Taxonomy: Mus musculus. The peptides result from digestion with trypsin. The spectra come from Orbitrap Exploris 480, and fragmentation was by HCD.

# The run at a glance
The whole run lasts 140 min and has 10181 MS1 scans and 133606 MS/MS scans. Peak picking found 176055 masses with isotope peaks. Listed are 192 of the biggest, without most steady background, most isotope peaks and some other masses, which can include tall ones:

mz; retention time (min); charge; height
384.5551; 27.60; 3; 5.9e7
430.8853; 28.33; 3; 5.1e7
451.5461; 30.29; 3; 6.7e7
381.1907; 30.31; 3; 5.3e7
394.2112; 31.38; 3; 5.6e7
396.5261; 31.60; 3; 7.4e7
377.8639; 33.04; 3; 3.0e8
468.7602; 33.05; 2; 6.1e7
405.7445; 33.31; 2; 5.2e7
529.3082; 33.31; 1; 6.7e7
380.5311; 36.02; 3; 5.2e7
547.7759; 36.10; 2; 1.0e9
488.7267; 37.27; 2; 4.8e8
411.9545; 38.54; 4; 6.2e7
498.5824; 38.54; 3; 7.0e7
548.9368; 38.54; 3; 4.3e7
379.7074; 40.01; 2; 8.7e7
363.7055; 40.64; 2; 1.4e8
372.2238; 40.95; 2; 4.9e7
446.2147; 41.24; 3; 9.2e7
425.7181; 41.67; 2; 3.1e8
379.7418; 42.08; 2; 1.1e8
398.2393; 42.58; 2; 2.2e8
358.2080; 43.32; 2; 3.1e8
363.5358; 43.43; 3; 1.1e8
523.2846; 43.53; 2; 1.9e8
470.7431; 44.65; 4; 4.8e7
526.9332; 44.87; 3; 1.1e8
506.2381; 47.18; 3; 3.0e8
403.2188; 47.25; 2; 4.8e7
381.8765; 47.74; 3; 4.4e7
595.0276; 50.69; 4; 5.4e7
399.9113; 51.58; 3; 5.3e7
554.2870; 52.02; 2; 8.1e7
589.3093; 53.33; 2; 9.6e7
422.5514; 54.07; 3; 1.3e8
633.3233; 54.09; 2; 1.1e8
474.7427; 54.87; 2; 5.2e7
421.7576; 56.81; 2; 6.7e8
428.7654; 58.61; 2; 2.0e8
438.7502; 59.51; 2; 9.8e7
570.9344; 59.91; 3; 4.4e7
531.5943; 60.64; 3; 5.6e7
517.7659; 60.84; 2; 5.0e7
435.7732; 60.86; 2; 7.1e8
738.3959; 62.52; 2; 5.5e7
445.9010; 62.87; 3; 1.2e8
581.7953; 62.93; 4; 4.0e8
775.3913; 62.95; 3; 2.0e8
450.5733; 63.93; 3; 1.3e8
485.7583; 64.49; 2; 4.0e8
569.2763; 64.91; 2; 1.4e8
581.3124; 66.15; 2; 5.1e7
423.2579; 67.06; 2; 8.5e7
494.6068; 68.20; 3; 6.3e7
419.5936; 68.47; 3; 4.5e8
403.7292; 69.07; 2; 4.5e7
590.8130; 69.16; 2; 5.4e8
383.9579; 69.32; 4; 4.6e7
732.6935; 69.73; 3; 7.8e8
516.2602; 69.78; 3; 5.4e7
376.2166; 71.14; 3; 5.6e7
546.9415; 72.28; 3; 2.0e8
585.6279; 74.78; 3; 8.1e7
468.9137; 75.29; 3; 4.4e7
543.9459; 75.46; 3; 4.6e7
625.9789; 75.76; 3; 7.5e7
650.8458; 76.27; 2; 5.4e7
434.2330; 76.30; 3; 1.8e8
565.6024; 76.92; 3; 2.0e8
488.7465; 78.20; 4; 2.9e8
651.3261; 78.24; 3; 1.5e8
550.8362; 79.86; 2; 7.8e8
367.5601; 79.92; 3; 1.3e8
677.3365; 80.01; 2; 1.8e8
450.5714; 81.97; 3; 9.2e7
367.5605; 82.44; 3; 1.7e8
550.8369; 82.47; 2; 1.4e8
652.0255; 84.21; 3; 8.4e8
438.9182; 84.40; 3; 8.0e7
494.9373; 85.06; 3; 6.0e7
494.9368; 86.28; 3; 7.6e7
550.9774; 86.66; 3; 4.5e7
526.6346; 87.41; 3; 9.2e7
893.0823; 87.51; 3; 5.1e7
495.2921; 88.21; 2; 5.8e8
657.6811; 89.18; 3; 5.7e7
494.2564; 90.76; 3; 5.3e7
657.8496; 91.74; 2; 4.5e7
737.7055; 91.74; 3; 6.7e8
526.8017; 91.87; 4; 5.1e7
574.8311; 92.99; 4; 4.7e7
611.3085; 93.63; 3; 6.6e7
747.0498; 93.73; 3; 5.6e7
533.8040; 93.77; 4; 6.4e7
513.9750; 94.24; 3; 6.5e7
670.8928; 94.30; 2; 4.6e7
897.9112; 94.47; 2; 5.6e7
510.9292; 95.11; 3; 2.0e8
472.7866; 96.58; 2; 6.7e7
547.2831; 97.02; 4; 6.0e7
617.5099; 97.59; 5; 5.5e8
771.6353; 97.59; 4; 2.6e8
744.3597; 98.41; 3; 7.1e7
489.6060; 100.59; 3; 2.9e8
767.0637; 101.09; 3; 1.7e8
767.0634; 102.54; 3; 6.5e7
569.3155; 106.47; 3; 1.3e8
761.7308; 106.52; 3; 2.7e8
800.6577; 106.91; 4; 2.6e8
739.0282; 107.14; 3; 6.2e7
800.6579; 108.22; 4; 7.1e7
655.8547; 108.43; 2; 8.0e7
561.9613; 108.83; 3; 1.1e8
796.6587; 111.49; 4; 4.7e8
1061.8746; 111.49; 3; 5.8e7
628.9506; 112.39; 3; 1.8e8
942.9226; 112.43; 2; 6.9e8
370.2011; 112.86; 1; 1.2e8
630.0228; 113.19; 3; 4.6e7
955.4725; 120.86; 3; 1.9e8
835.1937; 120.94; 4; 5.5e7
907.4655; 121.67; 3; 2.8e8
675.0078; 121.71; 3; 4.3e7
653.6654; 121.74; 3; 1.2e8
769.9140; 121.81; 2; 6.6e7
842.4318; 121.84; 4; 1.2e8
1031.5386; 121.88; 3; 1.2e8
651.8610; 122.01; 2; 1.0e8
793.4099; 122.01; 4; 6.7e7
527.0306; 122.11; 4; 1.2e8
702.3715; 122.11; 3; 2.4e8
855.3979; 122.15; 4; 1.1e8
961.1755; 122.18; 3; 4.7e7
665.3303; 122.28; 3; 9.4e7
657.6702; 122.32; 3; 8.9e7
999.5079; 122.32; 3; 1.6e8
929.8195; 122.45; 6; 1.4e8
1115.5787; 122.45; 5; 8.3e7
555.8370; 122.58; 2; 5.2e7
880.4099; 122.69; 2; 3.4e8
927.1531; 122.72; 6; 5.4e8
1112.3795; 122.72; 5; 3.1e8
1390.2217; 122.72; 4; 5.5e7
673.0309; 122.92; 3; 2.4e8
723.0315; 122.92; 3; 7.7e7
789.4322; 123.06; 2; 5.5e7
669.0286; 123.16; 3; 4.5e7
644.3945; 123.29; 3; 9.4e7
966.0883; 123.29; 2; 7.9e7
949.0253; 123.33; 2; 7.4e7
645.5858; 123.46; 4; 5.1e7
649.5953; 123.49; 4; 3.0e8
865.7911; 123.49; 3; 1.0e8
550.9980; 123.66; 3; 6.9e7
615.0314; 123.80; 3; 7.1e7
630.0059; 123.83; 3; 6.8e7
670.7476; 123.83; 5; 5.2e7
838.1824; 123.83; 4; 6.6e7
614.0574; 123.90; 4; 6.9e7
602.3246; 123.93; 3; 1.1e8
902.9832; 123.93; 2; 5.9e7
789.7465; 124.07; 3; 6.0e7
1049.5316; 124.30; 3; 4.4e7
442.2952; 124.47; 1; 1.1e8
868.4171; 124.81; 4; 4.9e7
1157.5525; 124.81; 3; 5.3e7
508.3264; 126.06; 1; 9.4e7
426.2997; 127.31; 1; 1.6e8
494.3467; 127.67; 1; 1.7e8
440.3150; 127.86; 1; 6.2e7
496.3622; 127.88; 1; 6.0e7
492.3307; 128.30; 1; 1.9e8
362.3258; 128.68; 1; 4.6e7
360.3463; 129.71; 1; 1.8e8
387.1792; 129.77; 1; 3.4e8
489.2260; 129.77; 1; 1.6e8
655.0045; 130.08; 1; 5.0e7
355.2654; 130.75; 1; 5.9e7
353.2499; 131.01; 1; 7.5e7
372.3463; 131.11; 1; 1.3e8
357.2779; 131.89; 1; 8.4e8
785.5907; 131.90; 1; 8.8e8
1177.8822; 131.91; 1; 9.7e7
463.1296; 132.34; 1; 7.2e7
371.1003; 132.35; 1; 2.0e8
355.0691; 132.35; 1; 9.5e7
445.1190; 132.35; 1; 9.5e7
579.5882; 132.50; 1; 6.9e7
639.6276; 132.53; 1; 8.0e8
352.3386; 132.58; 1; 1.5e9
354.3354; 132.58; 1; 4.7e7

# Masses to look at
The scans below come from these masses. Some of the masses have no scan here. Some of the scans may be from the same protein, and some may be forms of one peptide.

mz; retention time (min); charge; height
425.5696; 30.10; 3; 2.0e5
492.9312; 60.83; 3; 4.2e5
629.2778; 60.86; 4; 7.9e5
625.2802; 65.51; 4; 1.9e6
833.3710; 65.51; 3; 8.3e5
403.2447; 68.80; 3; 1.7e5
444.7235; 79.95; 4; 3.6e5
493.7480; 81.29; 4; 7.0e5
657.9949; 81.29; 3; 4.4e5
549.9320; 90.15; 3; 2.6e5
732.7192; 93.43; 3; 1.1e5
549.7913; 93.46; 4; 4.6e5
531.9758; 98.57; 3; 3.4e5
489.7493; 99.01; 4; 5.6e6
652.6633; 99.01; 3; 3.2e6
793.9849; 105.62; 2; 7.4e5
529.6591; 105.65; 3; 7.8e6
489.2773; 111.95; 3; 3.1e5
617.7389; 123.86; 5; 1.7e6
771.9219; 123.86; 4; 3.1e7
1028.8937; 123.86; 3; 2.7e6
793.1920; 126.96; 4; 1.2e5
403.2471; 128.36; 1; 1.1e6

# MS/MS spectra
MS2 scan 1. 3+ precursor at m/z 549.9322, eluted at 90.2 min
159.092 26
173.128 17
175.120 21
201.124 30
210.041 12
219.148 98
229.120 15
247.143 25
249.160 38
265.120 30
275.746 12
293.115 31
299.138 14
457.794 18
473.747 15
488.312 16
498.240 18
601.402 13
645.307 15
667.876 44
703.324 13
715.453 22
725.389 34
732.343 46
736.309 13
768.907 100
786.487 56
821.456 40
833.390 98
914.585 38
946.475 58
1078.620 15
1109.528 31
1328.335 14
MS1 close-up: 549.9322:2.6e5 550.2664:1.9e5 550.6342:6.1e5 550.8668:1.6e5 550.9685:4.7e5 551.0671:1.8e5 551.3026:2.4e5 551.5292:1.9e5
Matched peaks:
175.12: y1 +R
498.24: y4 +HEG
645.31: y5 +F
732.34: y6 +S
833.39: y7 +T
946.48: y8 +L
473.75: y8(2+)
1109.53: y9 +Y
247.14: b2 +FV
219.15: a2
Match: FVEYYLTSFHEGR
Estimated confidence: very high, 99%
Source protein: Oxysterol-binding protein-related protein 11 (Osbpl11, Q8CI95)

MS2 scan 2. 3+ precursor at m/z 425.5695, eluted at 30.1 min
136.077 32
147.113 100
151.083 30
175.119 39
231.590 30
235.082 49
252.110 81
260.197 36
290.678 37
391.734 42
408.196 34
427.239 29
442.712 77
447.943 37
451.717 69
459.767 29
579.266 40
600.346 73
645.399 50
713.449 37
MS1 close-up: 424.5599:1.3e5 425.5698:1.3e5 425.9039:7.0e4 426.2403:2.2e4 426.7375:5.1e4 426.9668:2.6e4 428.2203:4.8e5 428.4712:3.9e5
Matched peaks:
147.11: y1 +K
260.20: y2 +L
645.40: y6
391.73: y7(2+) +H
252.11: b2 +NH
408.20: b8(2+)
451.72: b9(2+) +S
235.08: b2-NH3
442.71: b9-H2O(2+)
Match: NHVAAHGQSLLK
Estimated confidence: very high, 99%
Source protein: Chromosome alignment-maintaining phosphoprotein 1 (Champ1, Q8K327)

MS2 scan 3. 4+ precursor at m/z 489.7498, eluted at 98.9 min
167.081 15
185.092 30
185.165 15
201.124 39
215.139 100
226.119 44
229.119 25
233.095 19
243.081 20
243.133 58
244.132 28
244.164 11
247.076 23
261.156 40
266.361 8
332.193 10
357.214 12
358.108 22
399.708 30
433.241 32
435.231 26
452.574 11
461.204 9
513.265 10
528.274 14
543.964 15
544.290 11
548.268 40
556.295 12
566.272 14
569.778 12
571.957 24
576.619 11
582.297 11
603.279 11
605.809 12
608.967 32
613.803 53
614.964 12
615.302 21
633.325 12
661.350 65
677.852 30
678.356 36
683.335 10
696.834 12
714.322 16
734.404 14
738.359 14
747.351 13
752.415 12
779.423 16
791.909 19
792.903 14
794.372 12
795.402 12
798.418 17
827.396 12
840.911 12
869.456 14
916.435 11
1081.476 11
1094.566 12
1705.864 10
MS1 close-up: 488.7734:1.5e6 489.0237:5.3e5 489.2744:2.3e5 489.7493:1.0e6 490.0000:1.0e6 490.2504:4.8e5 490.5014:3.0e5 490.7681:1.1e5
Matched peaks:
261.16: y2 +NK
332.19: y3 +A
433.24: y4 +T
548.27: y5 +D
661.35: y6 +I
798.42: y7 +H
399.71: y7(2+)
869.46: y8 +A
435.23: y8(2+)
556.30: y10(2+) +LE
613.80: y11(2+) +D
677.85: y12(2+) +K
734.40: y13(2+) +L
791.91: y14(2+) +D
528.27: y14(3+)
571.96: y15(3+) +M
614.96: y16(3+) +E
243.13: b2 +LE
244.13: y2-NH3
1094.57: y10-NH3
827.40: b7-H2O
215.14: a2
201.12: internal-DL-CO
229.12: internal-DL
247.08: internal-MD
357.21: internal-DLK
615.30: y16(3+) isotope
678.36: y12(2+) isotope
Match: LEMDLKDLEAHIDTANK
Estimated confidence: very high, 99%
Source protein: Myosin-9 (Myh9, Q8VDD5)

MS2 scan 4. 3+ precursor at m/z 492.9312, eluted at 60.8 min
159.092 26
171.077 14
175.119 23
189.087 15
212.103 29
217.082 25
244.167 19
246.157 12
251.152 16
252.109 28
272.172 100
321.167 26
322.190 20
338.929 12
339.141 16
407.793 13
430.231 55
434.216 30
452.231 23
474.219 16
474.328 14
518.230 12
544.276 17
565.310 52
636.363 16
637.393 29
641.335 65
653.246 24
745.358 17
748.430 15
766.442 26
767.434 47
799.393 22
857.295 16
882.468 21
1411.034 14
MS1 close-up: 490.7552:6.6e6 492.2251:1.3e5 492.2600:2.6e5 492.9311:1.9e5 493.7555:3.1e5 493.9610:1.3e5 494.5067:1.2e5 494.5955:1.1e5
Matched peaks:
430.23: y4
544.28: y5 +N
641.34: y6 +P
321.17: y6(2+)
799.39: y8 +SA
252.11: b2 +NH
339.14: b3 +S
452.23: b4 +I
565.31: b5 +I
434.22: b4-H2O
Match: NHSIILSAPNPEGK
Estimated confidence: very high, 99%
Source protein: Syntaxin-2 (Stx2, Q80W45)

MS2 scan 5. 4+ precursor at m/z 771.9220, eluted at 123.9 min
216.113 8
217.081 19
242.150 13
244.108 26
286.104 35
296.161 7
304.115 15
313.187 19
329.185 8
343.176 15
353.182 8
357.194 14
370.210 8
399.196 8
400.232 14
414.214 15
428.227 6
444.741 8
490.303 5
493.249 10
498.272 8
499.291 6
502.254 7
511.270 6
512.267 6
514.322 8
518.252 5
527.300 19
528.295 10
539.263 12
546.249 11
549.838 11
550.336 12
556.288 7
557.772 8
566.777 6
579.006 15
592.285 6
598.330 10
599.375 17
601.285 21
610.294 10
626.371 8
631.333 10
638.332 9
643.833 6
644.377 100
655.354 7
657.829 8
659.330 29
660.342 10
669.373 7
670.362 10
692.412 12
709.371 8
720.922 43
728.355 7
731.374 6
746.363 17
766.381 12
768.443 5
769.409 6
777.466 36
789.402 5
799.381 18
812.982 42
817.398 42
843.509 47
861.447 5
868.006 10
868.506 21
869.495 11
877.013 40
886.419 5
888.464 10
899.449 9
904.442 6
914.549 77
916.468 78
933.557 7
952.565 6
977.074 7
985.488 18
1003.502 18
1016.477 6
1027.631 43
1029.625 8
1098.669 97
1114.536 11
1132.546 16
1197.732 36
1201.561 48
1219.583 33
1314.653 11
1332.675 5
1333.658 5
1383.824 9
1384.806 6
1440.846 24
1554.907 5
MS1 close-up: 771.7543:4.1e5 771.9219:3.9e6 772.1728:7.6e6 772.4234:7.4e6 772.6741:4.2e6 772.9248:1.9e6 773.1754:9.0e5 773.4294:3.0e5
Matched peaks:
490.30: y4
644.38: y6 +PG
843.51: y8 +AK
914.55: y9 +A
1027.63: y10 +L
514.32: y10(2+)
1098.67: y11 +A
549.84: y11(2+)
1197.73: y12 +V
599.38: y12(2+)
1383.82: y13 +W
692.41: y13(2+)
1440.85: y14 +G
720.92: y14(2+)
777.47: y15(2+) +L
812.98: y16(2+) +A
877.01: y17(2+) +Q
933.56: y18(2+) +I
977.07: y19(2+) +S
546.25: b4
659.33: b5 +L
746.36: b6 +S
817.40: b7 +A
916.47: b8 +V
1003.50: b9 +S
502.25: b9(2+)
1132.55: b10 +E
566.78: b10(2+)
1219.58: b11 +S
610.29: b11(2+)
766.38: b14(2+) +IQA
868.51: y17-NH3(2+)
728.36: b6-H2O
899.45: b8-NH3
985.49: b9-H2O
493.25: b9-H2O(2+)
1114.54: b10-H2O
557.77: b10-H2O(2+)
1201.56: b11-H2O
601.29: b11-H2O(2+)
1314.65: b12-H2O
657.83: b12-H2O(2+)
518.25: a4
631.33: a5
789.40: a7
216.11: internal-GW-CO
217.08: internal-SE
242.15: internal-IQ
244.11: internal-GW
286.10: internal-SES-H2O
304.12: internal-SES
313.19: internal-IQA
329.19: internal-SIQ
343.18: internal-GWV
357.19: internal-LGW
370.21: internal-QALG
414.21: internal-GWVA
428.23: internal-ALGW
498.27: internal-PGPFV
550.34: y11(2+) isotope
Match: FFNHLSAVSESIQALGWVALAAKPGPFVK
Estimated confidence: very high, 99%
Source protein: Adenylyl cyclase-associated protein 1 (Cap1, P40124)

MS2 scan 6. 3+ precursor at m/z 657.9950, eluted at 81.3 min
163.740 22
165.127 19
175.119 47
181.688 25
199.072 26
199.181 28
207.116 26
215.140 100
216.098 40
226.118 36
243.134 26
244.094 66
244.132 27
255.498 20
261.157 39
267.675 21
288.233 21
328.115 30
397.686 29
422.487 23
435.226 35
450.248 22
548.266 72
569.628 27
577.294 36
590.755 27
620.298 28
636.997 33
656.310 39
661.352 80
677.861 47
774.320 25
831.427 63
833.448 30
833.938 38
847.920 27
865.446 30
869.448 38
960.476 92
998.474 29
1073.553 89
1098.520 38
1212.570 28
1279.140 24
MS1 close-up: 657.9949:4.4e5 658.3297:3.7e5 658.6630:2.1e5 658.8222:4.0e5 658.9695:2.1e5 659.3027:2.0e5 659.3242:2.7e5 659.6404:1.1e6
Against scan 3, this peptide measures about 15.99 Da heavier. Shared peaks include scan 3's b2, y2, y5, y6, y8, y8(2+) and y12(2+). Moved by the same mass, divided by the ion's charge: scan 3's y16(3+) to 620.30.
Matched peaks:
261.16: y2 +NK
548.27: y5 +DTA
661.35: y6 +I
869.45: y8 +AH
435.23: y8(2+)
998.47: y9 +E
677.86: y12(2+) +KDL
620.30: y16(3+)
243.13: b2 +LE
656.31: b11(2+)
244.13: y2-NH3
215.14: a2
Match: LEM(ox)DLKDLEAHIDTANK
Estimated confidence: high, 90%
Source protein: Myosin-9 (Myh9, Q8VDD5)

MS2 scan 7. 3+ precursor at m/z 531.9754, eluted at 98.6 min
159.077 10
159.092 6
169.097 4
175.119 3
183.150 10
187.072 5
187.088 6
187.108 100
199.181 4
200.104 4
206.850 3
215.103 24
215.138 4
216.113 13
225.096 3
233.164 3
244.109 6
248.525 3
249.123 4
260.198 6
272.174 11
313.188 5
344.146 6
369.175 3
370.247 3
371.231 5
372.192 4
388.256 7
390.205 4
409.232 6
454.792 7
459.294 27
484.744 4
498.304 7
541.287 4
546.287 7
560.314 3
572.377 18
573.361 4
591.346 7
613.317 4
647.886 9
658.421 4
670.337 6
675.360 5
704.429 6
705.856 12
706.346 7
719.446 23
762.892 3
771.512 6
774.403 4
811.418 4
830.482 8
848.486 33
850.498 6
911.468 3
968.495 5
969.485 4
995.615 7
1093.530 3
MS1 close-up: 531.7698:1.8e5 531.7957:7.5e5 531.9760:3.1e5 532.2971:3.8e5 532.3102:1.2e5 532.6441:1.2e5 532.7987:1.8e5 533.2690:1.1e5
Matched peaks:
658.42: y5
771.51: y6 +L
454.79: y7(2+) +H
995.62: y8 +S
498.30: y8(2+)
591.35: y9(2+) +W
647.89: y10(2+) +L
704.43: y11(2+) +I
187.07: b2 +GE
159.08: a2
159.09: imm W
Match: GEILWSHLELLRK
Estimated confidence: high, 90%
Source protein: GA-binding protein alpha chain (Gabpa, Q00422)

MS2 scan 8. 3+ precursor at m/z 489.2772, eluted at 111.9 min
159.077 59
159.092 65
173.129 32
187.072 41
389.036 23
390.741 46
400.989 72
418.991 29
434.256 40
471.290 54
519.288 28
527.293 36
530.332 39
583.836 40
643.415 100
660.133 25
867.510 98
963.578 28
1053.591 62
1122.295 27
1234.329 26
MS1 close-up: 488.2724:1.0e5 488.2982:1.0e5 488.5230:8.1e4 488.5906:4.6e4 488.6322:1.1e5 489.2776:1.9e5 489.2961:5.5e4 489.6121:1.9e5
Compared with scan 7, the neutral mass is about 128.09 Da lighter. The peaks in common include scan 7's b2. Moved by the same mass, divided by the ion's charge: scan 7's y5 to 530.33 (y4 here), y6 to 643.42 (y5 here), y7(2+) to 390.74 (y6(2+) here), y8 to 867.51 (y7 here), y8(2+) to 434.26 (y7(2+) here).
Matched peaks:
530.33: y4
643.42: y5 +L
390.74: y6(2+) +H
867.51: y7 +S
434.26: y7(2+)
1053.59: y8 +W
527.29: y8(2+)
583.84: y9(2+) +L
187.07: b2 +GE
159.08: a2
159.09: imm W
Match: GEILWSHLELLR
Estimated confidence: very high, 99%
Source protein: GA-binding protein alpha chain (Gabpa, Q00422)

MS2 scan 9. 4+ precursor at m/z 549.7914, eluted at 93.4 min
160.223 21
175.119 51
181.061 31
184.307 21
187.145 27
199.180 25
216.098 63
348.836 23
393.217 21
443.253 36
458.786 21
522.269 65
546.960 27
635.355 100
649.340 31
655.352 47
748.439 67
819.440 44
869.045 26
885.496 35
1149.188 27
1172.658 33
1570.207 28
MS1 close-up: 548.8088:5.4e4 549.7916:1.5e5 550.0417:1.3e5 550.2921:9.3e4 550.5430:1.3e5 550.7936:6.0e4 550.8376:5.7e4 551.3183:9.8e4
Matched peaks:
175.12: y1 +R
393.22: y3 +FA
522.27: y4 +E
635.36: y5 +I
748.44: y6 +L
885.50: y7 +H
443.25: y7(2+)
1172.66: y10 +STV
655.35: y11(2+) +H
819.44: y14(2+) +SQL
216.10: b2 +SQ
Match: SQETISQLHSTVHLIEFAR
Estimated confidence: very high, 99%
Source protein: Perilipin-2 (Plin2, P43883)

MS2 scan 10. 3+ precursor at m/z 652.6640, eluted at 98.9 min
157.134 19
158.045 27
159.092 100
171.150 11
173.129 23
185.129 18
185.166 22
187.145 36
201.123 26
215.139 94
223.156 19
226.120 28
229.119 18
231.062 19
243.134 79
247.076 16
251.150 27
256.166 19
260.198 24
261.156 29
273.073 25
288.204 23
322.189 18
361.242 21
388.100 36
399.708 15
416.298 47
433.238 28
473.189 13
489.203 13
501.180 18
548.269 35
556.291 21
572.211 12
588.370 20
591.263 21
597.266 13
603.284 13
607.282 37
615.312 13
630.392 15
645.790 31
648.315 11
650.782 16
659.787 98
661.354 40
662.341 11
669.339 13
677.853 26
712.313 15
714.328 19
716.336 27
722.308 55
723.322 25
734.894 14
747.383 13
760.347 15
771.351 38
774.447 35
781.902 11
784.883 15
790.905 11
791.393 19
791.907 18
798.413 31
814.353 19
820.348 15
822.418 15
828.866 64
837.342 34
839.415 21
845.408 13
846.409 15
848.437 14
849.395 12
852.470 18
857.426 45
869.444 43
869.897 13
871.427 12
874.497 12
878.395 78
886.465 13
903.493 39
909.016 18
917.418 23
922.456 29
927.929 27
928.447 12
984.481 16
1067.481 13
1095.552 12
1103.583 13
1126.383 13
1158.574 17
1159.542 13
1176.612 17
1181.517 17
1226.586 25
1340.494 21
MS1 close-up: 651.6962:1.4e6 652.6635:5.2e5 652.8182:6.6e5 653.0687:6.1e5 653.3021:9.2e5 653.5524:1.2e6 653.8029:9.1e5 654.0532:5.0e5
The same neutral mass as scan 3, at another charge and at about the same time. Shared peaks include that scan's y5, y6, y7, y7(2+), y8, y10(2+), y12(2+) and y14(2+).
Matched peaks:
261.16: y2 +NK
433.24: y4 +TA
548.27: y5 +D
661.35: y6 +I
798.41: y7 +H
399.71: y7(2+)
869.44: y8 +A
556.29: y10(2+) +LE
677.85: y12(2+) +KD
791.91: y14(2+) +DL
857.43: y15(2+) +M
243.13: b2 +LE
489.20: b4 +MD
845.41: b7 +LKD
1158.57: b10 +LEA
648.32: b11(2+) +H
669.34: y12-NH3(2+)
839.42: b15-H2O(2+)
215.14: a2
322.19: internal-AHI
Match: LEMDLKDLEAHIDTANK
Estimated confidence: very high, 99%
Source protein: Myosin-9 (Myh9, Q8VDD5)

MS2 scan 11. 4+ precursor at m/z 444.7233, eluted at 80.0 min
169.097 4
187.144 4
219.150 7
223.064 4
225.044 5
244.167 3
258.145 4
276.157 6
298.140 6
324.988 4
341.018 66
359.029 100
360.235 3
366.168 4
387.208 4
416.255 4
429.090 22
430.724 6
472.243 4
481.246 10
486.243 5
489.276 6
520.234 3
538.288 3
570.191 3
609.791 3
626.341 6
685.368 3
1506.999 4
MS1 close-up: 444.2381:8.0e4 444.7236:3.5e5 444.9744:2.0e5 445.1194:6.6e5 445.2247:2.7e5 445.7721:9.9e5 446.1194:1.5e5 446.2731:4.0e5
Matched peaks:
360.24: y3 +GRK
489.28: y4 +E
626.34: y5 +H
387.21: y6(2+) +F
430.72: y7(2+) +S
481.25: y8(2+) +T
472.24: y4-NH3
219.15: a2
Match: FVEYYLTSFHEGRK
Estimated confidence: high, 90%
Source protein: Oxysterol-binding protein-related protein 11 (Osbpl11, Q8CI95)

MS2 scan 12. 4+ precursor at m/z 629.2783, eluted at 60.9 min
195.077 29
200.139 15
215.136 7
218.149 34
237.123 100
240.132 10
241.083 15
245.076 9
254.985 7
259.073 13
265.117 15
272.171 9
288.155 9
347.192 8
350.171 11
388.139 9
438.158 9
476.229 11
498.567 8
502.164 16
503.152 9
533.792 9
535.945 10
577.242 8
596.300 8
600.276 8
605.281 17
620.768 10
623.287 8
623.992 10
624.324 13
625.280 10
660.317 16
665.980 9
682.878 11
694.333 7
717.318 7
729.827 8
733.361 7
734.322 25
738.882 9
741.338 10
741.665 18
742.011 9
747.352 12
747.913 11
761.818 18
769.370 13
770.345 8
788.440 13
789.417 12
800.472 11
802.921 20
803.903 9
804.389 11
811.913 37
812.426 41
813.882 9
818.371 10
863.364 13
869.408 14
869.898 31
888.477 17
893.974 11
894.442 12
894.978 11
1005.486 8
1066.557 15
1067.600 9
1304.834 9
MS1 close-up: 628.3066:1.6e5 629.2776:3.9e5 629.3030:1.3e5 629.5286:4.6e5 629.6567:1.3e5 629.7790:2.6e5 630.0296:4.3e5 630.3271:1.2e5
Matched peaks:
218.15: y2 +AK
347.19: y3 +E
476.23: y4 +E
605.28: y5 +E
734.32: y6 +E
863.36: y7 +E
869.41: y14(2+)
200.14: y2-H2O
259.07: b2-NH3
502.16: b4-H2O
503.15: b4-NH3
Match: QM(ox)EDEKNSFREQLEEEEEAK
Estimated confidence: high, 90%
Source protein: Myosin-9 (Myh9, Q8VDD5)

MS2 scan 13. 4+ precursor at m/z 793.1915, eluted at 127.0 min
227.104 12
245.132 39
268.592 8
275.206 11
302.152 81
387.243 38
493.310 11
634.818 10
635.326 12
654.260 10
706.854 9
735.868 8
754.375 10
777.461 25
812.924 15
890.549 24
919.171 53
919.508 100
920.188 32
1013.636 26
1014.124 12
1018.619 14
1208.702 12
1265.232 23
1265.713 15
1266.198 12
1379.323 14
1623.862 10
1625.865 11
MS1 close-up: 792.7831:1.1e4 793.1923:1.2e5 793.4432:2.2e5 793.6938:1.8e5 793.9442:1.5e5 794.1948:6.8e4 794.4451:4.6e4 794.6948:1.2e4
Matched peaks:
275.21: y2 +KK
493.31: y4 +AF
777.46: y7 +GNI
890.55: y8 +L
1018.62: y9 +Q
1013.64: y19(2+)
1265.23: y23(2+)
919.17: y25(3+) +PE
245.13: b2 +IM
302.15: b3 +G
227.10: internal-PE
919.51: y25(3+) isotope
Match: IMGIPEDEQMGLLRVISGVLQLGNIAFKK
Estimated confidence: high, 90%
Source protein: Myosin-9 (Myh9, Q8VDD5)

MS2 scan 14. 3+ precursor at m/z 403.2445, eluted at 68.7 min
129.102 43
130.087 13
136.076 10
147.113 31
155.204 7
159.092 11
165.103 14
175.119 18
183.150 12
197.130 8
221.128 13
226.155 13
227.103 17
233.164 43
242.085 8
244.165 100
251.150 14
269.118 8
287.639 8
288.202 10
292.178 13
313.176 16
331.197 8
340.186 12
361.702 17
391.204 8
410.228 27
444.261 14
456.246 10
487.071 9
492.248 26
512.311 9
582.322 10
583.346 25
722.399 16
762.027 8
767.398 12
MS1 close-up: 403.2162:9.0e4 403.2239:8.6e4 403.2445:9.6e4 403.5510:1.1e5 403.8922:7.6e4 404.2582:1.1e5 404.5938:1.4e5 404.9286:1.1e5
Matched peaks:
147.11: y1 +K
244.17: y2 +P
583.35: y5 +PEL
292.18: y5(2+)
129.10: y1-H2O
130.09: y1-NH3
226.16: y2-H2O
340.19: internal-LPE
Match: KHVFLPELPK
Estimated confidence: moderate, 75%
Source protein: Chromosome alignment-maintaining phosphoprotein 1 (Champ1, Q8K327), if the peptide is right

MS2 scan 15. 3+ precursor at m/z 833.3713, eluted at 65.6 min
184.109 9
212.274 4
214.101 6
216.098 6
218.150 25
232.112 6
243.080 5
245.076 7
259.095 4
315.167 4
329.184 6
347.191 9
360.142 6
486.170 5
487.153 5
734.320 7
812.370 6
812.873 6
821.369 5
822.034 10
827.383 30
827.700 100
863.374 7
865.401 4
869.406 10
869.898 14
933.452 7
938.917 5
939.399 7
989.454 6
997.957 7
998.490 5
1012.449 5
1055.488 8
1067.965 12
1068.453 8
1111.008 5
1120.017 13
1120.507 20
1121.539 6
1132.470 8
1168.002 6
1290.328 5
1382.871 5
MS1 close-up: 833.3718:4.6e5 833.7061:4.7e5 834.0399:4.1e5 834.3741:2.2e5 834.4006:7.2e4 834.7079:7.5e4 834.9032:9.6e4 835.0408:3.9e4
Against scan 12, this peptide measures about 15.99 Da lighter. The peaks in common include scan 12's y2, y3, y6, y7 and y14(2+).
Matched peaks:
218.15: y2 +AK
347.19: y3 +E
734.32: y6 +EEE
863.37: y7 +E
812.37: y13(2+)
869.41: y14(2+) +N
933.45: y15(2+) +K
997.96: y16(2+) +E
1055.49: y17(2+) +D
1120.02: y18(2+) +E
329.18: y3-H2O
989.45: y16-NH3(2+)
1111.01: y18-H2O(2+)
243.08: b2-NH3
486.17: b4-H2O
487.15: b4-NH3
938.92: b15-NH3(2+)
1067.97: b17-NH3(2+)
1132.47: b18-NH3(2+)
1168.00: b19-NH3(2+)
232.11: a2
827.38: precursor-H2O(3+)
827.70: precursor-NH3(3+)
245.08: internal-ED
259.10: internal-EE
812.87: y13(2+) isotope
Match: QMEDEKNSFREQLEEEEEAK
Estimated confidence: very high, 99%
Source protein: Myosin-9 (Myh9, Q8VDD5)

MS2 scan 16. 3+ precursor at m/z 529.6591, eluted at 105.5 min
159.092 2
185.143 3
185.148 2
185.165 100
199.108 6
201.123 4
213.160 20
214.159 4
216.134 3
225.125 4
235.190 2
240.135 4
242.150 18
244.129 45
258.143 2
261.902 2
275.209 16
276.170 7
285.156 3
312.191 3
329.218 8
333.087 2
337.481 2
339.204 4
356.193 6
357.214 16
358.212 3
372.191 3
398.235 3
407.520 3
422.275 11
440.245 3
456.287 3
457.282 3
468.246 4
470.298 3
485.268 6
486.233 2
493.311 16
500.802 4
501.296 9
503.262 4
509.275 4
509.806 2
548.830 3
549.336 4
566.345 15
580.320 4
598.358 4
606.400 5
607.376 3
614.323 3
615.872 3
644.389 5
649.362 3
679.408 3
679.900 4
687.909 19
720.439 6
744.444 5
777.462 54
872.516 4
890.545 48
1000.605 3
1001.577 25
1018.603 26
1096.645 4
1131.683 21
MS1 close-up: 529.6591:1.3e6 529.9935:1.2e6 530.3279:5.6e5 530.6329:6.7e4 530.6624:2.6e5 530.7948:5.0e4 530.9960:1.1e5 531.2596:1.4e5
Compared with scan 13, this peptide measures about 1582.78 Da lighter. Shared peaks include scan 13's y2, y4, y7, y8 and y9.
Matched peaks:
275.21: y2 +KK
422.28: y3 +F
493.31: y4 +A
606.40: y5 +I
720.44: y6 +N
777.46: y7 +G
890.55: y8 +L
1018.60: y9 +Q
509.81: y9(2+)
1131.68: y10 +L
566.35: y10(2+)
615.87: y11(2+) +V
644.39: y12(2+) +G
687.91: y13(2+) +S
744.44: y14(2+) +I
213.16: b2 +VI
357.21: b4 +SG
456.29: b5 +V
1001.58: y9-NH3
501.30: y9-NH3(2+)
607.38: y11-NH3(2+)
339.20: b4-H2O
679.41: b7-H2O
185.17: a2
329.22: a4
201.12: internal-IS
240.14: internal-ISG-H2O
242.15: internal-LQ
244.13: internal-SGV
258.14: internal-ISG
276.17: internal-FK
285.16: internal-LGN
356.19: internal-GNIA
Match: VISGVLQLGNIAFKK
Estimated confidence: very high, 99%
Source protein: Myosin-9 (Myh9, Q8VDD5)

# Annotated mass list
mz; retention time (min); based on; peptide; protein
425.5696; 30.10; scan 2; NHVAAHGQSLLK; Champ1
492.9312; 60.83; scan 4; NHSIILSAPNPEGK; Stx2
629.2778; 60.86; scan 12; QM(ox)EDEKNSFREQLEEEEEAK; Myh9
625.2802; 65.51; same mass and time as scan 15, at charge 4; QMEDEKNSFREQLEEEEEAK; Myh9
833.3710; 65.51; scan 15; QMEDEKNSFREQLEEEEEAK; Myh9
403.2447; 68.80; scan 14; KHVFLPELPK (uncertain); Champ1, if the peptide is right
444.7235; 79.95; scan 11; FVEYYLTSFHEGRK; Osbpl11
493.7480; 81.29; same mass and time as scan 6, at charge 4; LEM(ox)DLKDLEAHIDTANK; Myh9
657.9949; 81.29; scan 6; LEM(ox)DLKDLEAHIDTANK; Myh9
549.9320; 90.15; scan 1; FVEYYLTSFHEGR; Osbpl11
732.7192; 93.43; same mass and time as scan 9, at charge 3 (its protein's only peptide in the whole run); SQETISQLHSTVHLIEFAR; Plin2 (rests on one peptide)
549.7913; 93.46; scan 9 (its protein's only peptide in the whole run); SQETISQLHSTVHLIEFAR; Plin2 (rests on one peptide)
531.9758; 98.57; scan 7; GEILWSHLELLRK; Gabpa
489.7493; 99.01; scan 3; LEMDLKDLEAHIDTANK; Myh9
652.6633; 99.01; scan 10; LEMDLKDLEAHIDTANK; Myh9
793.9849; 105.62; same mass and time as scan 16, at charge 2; VISGVLQLGNIAFKK; Myh9
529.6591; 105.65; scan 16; VISGVLQLGNIAFKK; Myh9
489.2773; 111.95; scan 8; GEILWSHLELLR; Gabpa
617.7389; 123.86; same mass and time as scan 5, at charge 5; FFNHLSAVSESIQALGWVALAAKPGPFVK; Cap1
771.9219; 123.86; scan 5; FFNHLSAVSESIQALGWVALAAKPGPFVK; Cap1
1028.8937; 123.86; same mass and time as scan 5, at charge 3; FFNHLSAVSESIQALGWVALAAKPGPFVK; Cap1
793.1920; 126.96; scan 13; IMGIPEDEQMGLLRVISGVLQLGNIAFKK; Myh9
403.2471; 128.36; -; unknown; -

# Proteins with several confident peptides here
- Scans 1 and 11: 2 peptides of Oxysterol-binding protein-related protein 11 (Osbpl11, Q8CI95). These scans cover residues 433-446 of its 751 residues.
- Scans 3, 6, 10, 12, 13, 15 and 16: 4 peptides of Myosin-9 (Myh9, Q8VDD5). These scans cover residues 328-356, 1333-1352 and 1615-1631 of its 1960 residues.
- Scans 7 and 8: 2 peptides of GA-binding protein alpha chain (Gabpa, Q00422). These scans cover residues 237-249 of its 454 residues.